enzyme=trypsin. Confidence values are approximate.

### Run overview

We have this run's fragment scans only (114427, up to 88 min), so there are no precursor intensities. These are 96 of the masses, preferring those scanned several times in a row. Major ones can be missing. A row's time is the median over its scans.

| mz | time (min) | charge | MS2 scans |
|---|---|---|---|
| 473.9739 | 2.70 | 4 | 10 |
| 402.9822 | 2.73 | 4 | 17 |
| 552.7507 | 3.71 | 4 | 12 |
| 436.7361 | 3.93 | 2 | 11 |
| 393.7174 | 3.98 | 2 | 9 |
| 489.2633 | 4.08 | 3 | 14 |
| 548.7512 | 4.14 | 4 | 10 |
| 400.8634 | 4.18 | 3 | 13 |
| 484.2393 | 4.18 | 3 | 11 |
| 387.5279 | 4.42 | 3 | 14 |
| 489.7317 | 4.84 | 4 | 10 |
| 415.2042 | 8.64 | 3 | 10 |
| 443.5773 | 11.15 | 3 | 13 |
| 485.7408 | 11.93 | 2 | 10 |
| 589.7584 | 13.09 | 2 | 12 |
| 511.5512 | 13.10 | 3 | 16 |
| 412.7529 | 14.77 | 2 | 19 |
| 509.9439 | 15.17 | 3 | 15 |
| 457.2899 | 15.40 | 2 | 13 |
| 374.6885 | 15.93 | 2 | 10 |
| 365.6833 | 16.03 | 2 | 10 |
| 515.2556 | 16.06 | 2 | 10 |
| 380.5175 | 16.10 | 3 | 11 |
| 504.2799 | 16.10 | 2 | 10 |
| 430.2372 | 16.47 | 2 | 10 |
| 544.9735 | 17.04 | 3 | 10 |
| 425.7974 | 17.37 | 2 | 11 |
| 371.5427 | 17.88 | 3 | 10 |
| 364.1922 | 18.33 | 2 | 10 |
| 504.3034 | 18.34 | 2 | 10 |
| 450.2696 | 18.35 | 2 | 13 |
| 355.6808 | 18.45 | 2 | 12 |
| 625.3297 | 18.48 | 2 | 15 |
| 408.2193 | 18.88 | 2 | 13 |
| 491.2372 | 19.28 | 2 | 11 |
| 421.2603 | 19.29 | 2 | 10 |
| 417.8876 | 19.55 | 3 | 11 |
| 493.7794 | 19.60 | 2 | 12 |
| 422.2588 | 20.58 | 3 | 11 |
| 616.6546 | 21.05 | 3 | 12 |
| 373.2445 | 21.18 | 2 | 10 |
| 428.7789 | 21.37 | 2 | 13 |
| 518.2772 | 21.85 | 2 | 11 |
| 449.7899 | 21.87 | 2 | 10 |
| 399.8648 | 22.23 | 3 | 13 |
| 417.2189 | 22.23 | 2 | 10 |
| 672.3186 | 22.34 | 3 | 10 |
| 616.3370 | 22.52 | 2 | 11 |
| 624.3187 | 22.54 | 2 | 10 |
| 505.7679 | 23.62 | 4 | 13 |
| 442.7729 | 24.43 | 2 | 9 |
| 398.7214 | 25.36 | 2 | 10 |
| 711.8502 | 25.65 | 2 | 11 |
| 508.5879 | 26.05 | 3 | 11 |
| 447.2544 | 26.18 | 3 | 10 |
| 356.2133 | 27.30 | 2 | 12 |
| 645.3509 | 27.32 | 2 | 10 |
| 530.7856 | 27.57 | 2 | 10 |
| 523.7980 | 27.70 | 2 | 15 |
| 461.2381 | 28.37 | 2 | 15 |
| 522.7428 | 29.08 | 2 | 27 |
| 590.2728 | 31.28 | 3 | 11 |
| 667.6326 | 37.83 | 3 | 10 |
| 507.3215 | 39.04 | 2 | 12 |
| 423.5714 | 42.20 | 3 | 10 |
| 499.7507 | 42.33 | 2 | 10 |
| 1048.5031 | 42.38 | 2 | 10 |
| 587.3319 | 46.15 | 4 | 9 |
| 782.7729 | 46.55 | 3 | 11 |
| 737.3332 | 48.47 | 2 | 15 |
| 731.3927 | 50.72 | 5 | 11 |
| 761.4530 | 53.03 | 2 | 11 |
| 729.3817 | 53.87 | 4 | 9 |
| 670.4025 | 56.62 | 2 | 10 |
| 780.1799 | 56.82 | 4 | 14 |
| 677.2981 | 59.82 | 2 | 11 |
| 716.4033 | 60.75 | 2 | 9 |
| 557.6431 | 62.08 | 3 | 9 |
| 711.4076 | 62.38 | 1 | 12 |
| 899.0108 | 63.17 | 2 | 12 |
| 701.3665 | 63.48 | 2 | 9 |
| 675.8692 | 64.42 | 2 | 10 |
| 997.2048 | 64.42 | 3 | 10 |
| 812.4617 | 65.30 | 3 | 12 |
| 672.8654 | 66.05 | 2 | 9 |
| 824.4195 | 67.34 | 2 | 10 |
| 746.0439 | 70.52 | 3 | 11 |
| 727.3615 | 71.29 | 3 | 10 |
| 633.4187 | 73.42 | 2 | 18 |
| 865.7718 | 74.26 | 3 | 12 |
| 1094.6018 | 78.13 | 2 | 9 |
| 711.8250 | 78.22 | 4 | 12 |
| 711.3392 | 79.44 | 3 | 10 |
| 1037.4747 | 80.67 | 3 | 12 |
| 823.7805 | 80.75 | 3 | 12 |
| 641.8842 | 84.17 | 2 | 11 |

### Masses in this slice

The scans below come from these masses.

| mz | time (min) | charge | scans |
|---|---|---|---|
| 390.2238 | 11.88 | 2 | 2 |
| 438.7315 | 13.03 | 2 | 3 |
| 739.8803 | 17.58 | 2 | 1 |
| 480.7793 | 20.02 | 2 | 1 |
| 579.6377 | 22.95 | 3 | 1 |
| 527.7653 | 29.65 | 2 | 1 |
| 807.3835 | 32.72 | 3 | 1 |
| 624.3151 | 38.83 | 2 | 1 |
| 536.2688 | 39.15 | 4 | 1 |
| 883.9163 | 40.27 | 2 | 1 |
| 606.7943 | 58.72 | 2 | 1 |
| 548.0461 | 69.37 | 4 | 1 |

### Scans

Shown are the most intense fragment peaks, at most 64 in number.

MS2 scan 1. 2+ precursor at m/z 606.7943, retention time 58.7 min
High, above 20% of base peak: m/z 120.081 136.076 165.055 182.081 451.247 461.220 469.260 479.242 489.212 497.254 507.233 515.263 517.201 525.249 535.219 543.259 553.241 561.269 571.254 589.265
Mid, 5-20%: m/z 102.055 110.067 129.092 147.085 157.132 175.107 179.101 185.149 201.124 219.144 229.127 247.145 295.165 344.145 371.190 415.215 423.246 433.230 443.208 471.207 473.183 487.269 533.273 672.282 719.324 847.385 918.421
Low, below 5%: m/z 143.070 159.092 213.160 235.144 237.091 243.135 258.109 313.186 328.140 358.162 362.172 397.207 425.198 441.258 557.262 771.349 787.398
Peak annotations: y(1) (182.081), y(2) (295.165), b(2) (247.145), b(3) (362.172), b(6) (719.324), b(7) (847.385), b(8) (918.421), Imm-E (102.055), Imm-F (120.081), Imm-Y (136.076)
Peptide: FVDDLEQALY (confidence 0.85)

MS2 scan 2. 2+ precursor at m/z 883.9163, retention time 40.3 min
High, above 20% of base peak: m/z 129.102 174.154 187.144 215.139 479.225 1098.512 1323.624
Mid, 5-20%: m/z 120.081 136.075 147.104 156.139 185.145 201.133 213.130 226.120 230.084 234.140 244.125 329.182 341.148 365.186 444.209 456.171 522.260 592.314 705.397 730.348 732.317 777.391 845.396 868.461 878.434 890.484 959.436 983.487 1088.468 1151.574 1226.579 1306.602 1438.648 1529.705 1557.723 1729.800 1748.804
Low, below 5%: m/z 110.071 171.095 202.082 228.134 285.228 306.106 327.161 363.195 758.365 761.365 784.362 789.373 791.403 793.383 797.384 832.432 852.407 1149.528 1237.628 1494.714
Peak annotations: y(3) (365.186), y(4) (479.225), y(5) (592.314), y(6) (705.397), y(7) (868.461), y(8) (983.487), y(9) (1098.512), y(10) (1226.579), y(11) (1323.624), y(12) (1438.648), b(2) (215.139), b(3) (329.182), b(4) (444.209), y(1)-H2O (129.102), y(11)-NH3 (1306.602), a(2) (187.144), int. PQ (226.120), int. IN (228.134), int. DPQ (341.148), int. DPQD (456.171), int. PQDDYL (732.317), Imm-Y (136.075)
Peptide: TINDPQDDYLLNMSK (confidence 0.99)

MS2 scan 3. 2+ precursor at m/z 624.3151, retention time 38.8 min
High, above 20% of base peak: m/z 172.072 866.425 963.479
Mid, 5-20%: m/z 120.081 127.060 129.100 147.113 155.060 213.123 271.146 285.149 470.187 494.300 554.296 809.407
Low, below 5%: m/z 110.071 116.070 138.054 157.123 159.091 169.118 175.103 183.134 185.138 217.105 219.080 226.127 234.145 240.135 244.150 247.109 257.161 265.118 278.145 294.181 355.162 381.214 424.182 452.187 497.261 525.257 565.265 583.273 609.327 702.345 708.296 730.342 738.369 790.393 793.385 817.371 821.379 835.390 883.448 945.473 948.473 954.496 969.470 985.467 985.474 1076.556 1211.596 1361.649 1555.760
Peak annotations: y(1) (147.113), y(2) (234.145), y(3) (381.214), y(4) (494.300), y(5) (609.327), y(6) (738.369), y(7) (809.407), y(8) (866.425), y(9) (963.479), y(10) (1076.556), b(2) (172.072), y(9)-H2O (945.473), a(3) (257.161), int. PGAE (355.162), int. PGAED (470.187), int. PGAEDL (583.273), Imm-F (120.081)
Peptide: GNLPGAEDLFSK (confidence 0.99)

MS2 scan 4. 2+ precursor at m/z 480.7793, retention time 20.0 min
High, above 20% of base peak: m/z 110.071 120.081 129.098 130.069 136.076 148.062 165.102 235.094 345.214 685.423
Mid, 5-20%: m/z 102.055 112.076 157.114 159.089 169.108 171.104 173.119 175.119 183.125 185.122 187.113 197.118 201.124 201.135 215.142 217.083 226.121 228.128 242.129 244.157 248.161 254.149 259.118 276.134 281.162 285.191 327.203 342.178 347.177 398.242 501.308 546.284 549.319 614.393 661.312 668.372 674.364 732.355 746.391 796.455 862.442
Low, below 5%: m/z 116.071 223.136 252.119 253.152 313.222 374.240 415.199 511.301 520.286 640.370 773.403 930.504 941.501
Peak annotations: y(2) (248.161), y(3) (345.214), y(5) (501.308), y(6) (614.393), y(7) (685.423), b(2) (276.134), b(3) (347.177), y(3)-H2O (327.203), y(8)-NH3 (796.455), y(8)-H2O 2+ (398.242), int. GVP (254.149), Imm-F (120.081)
Peptide: FQALGVPTK (confidence 0.98)

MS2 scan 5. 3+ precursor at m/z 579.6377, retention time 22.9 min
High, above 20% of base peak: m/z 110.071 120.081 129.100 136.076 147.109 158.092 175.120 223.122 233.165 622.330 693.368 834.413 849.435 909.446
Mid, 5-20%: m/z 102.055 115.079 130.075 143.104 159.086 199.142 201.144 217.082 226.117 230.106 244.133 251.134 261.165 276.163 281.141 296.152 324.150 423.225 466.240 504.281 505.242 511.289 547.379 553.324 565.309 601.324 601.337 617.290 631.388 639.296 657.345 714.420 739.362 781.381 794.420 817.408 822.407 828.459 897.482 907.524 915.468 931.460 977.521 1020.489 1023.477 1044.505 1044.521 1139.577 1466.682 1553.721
Peak annotations: y(1) (175.120), y(3) (466.240), y(4) (565.309), y(5) (622.330), y(6) (693.368), y(7) (822.407), y(8) (909.446), y(9) (1023.477), b(2) (261.165), b(4) (504.281), b(5) (601.337), b(6) (714.420), b(7) (828.459), b(9) (1044.521), y(1)-NH3 (158.092), b(4)-NH3 2+ (244.133), b(8)-H2O (897.482), a(2) (233.165), Imm-E (102.055), Imm-F (120.081), Imm-Y (136.076)
Peptide: FIKDPLNSEAGVQYR (confidence 0.99)

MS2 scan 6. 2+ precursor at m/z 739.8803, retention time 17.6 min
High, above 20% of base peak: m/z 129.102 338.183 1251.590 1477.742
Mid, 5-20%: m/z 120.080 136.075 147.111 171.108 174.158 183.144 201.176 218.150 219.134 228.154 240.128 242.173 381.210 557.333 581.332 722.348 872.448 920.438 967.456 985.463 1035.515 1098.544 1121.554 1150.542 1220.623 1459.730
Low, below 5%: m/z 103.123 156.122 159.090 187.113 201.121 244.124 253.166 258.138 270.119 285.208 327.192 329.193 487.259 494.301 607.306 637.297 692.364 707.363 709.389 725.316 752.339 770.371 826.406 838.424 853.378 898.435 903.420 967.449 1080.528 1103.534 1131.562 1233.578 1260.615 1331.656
Peak annotations: y(1) (147.111), y(2) (218.150), y(3) (381.210), y(4) (494.301), y(5) (581.332), y(6) (709.389), y(7) (872.448), y(8) (1035.515), y(9) (1150.542), y(10) (1251.590), b(5) (607.306), b(6) (770.371), b(7) (898.435), b(8) (985.463), b(9) (1098.544), y(1)-H2O (129.102), y(2)-NH3 (201.121), y(6)-NH3 (692.364), y(10)-H2O (1233.578), b(8)-H2O (967.449), b(9)-H2O (1080.528), Imm-Y (136.075)
Peptide: KVTDYYQSIYAK (confidence 0.99)

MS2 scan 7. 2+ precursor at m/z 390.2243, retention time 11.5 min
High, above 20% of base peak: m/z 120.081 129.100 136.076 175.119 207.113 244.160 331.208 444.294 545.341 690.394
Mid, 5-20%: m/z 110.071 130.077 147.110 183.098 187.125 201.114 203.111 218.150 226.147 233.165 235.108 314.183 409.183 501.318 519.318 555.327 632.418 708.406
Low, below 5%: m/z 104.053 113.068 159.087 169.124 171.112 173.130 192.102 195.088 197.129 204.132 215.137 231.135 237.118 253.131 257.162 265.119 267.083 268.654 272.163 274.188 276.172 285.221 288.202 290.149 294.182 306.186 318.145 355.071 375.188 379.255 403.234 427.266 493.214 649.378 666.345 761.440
Peak annotations: y(1) (175.119), y(2) (274.188), y(3) (331.208), y(4) (444.294), y(5) (545.341), y(6) (708.406), b(2) (235.108), y(2)-NH3 (257.162), y(3)-NH3 (314.183), y(4)-NH3 (427.266), y(6)-H2O (690.394), b(3)-H2O (318.145), a(2) (207.113), int. LG (171.112), int. YT (265.119), int. TLG (272.163), Imm-Y (136.076)
Peptide: AYTLGVR (confidence 0.99)

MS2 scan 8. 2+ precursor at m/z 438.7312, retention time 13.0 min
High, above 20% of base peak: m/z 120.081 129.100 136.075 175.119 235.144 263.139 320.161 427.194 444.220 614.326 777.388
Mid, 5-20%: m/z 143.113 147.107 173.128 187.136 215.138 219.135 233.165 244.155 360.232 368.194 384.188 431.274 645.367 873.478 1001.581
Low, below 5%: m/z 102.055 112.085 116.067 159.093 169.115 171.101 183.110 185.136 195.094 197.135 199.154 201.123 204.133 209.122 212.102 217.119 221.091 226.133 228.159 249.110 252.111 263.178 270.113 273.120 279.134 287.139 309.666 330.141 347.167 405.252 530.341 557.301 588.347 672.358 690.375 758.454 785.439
Peak annotations: y(1) (175.119), y(3) (347.167), y(4) (444.220), y(5) (557.301), y(6) (614.326), y(7) (777.388), b(2) (263.139), b(3) (320.161), y(2)-NH3 (273.120), y(3)-NH3 (330.141), y(4)-NH3 (427.194), a(2) (235.144), int. YG (221.091), Imm-Y (136.075)
Peptide: VYGIPGDR (confidence 0.99)
Further peaks fit a co-eluting peptide: LTVKDLDVAGKR, charge 3, m/z 438.93; its peaks: b(2) (215.138), y(3) (360.232), y(4) (431.274), y(5) (530.341), y(6) (645.367), y(7) (758.454), b(7) (785.439), y(8) (873.478)

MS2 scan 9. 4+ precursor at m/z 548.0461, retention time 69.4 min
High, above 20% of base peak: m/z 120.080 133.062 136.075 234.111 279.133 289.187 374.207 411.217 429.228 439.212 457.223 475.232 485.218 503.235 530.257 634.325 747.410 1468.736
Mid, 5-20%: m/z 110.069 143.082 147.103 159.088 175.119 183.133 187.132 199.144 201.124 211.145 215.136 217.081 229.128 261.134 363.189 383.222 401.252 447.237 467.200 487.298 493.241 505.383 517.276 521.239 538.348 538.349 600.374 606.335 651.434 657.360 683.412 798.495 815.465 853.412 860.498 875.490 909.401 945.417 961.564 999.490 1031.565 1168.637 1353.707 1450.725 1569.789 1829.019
Peak annotations: y(1) (175.119), y(4) (538.348), y(5) (651.434), y(6) (798.495), y(7) (961.564), y(15) (1829.019), b(16) 3+ (634.325), a(2) (201.124), Imm-H (110.069), Imm-F (120.080), Imm-Y (136.075)
Peptide: LDMSIDRDPALYFIHILR with an M+1 precursor (confidence 0.90)

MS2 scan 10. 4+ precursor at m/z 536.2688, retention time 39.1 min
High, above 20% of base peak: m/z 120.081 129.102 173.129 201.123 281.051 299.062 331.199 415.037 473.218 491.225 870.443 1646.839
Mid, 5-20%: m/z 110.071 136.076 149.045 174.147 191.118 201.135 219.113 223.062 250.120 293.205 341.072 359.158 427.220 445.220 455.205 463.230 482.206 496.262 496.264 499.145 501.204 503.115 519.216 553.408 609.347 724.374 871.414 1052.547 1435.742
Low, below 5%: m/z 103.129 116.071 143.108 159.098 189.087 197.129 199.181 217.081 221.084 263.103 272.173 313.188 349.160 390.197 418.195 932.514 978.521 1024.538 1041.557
Peak annotations: y(2) (272.173), y(4) (496.262), y(5) (609.347), y(6) (724.374), y(9) (1041.557), y(13) (1435.742), y(15) (1646.839), b(2) (219.113), y(7)-H2O 2+ (427.220), a(2) (191.118), int. PNH (349.160), Imm-H (110.071), Imm-F (120.081), Imm-Y (136.076)
Peptide: FANYPNHSGLGLFDIHSPR (confidence 0.90)

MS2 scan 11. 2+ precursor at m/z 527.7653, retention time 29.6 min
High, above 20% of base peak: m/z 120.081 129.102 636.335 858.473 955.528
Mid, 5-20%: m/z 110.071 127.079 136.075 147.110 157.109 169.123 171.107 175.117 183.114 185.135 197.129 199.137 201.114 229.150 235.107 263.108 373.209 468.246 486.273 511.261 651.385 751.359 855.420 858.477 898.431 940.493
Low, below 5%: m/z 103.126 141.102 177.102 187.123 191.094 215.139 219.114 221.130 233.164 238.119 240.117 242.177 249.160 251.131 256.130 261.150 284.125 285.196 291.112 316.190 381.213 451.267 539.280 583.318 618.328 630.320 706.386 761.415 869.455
Peak annotations: y(1) (147.110), y(3) (381.213), y(4) (468.246), y(5) (539.280), y(6) (636.335), y(7) (751.359), y(8) (898.431), y(6)-H2O (618.328), a(2) (129.102), int. YA (235.107), int. PAS-H2O (238.119), int. PAS (256.130), int. DPA (284.125), Imm-F (120.081), Imm-Y (136.075)
Peptide: GVFDPASYAK (confidence 0.99)

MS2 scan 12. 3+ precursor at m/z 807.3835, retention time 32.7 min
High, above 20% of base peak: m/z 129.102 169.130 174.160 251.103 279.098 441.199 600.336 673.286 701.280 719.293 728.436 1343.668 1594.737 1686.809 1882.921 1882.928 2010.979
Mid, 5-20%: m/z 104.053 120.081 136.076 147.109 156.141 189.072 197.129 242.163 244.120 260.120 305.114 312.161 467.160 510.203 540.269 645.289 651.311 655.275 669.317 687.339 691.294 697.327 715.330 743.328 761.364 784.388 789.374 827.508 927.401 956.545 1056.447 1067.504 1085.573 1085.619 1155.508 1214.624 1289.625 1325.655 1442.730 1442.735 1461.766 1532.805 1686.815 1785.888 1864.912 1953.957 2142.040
Peak annotations: y(5) (600.336), y(6) (728.436), y(7) (827.508), y(8) (956.545), y(9) (1085.573), y(10) (1214.624), y(11) (1343.668), y(12) (1442.735), y(14) (1686.809), y(15) (1785.888), y(16) (1882.928), y(17) (1953.957), y(18) (2010.979), y(19) (2142.040), b(2) (279.098), b(4) (467.160), y(1)-H2O (129.102), y(11)-H2O (1325.655), y(16)-H2O (1864.912), a(2) (251.103), int. PV (197.129), int. PVDE (441.199), int. PVDEV (540.269), Imm-M (104.053), Imm-Y (136.076)
Peptide: DYMGAPVDEVEEEEVKPVQEK (confidence 0.90)

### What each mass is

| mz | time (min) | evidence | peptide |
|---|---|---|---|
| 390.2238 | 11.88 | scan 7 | AYTLGVR |
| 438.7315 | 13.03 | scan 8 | VYGIPGDR |
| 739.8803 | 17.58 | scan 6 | KVTDYYQSIYAK |
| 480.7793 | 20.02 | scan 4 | FQALGVPTK |
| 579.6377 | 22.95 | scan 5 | FIKDPLNSEAGVQYR |
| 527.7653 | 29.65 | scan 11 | GVFDPASYAK |
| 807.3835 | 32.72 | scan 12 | DYMGAPVDEVEEEEVKPVQEK |
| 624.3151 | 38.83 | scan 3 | GNLPGAEDLFSK |
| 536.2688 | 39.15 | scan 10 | FANYPNHSGLGLFDIHSPR |
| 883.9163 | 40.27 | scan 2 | TINDPQDDYLLNMSK |
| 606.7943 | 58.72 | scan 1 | FVDDLEQALY |
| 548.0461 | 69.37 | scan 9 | LDMSIDRDPALYFIHILR with an M+1 precursor |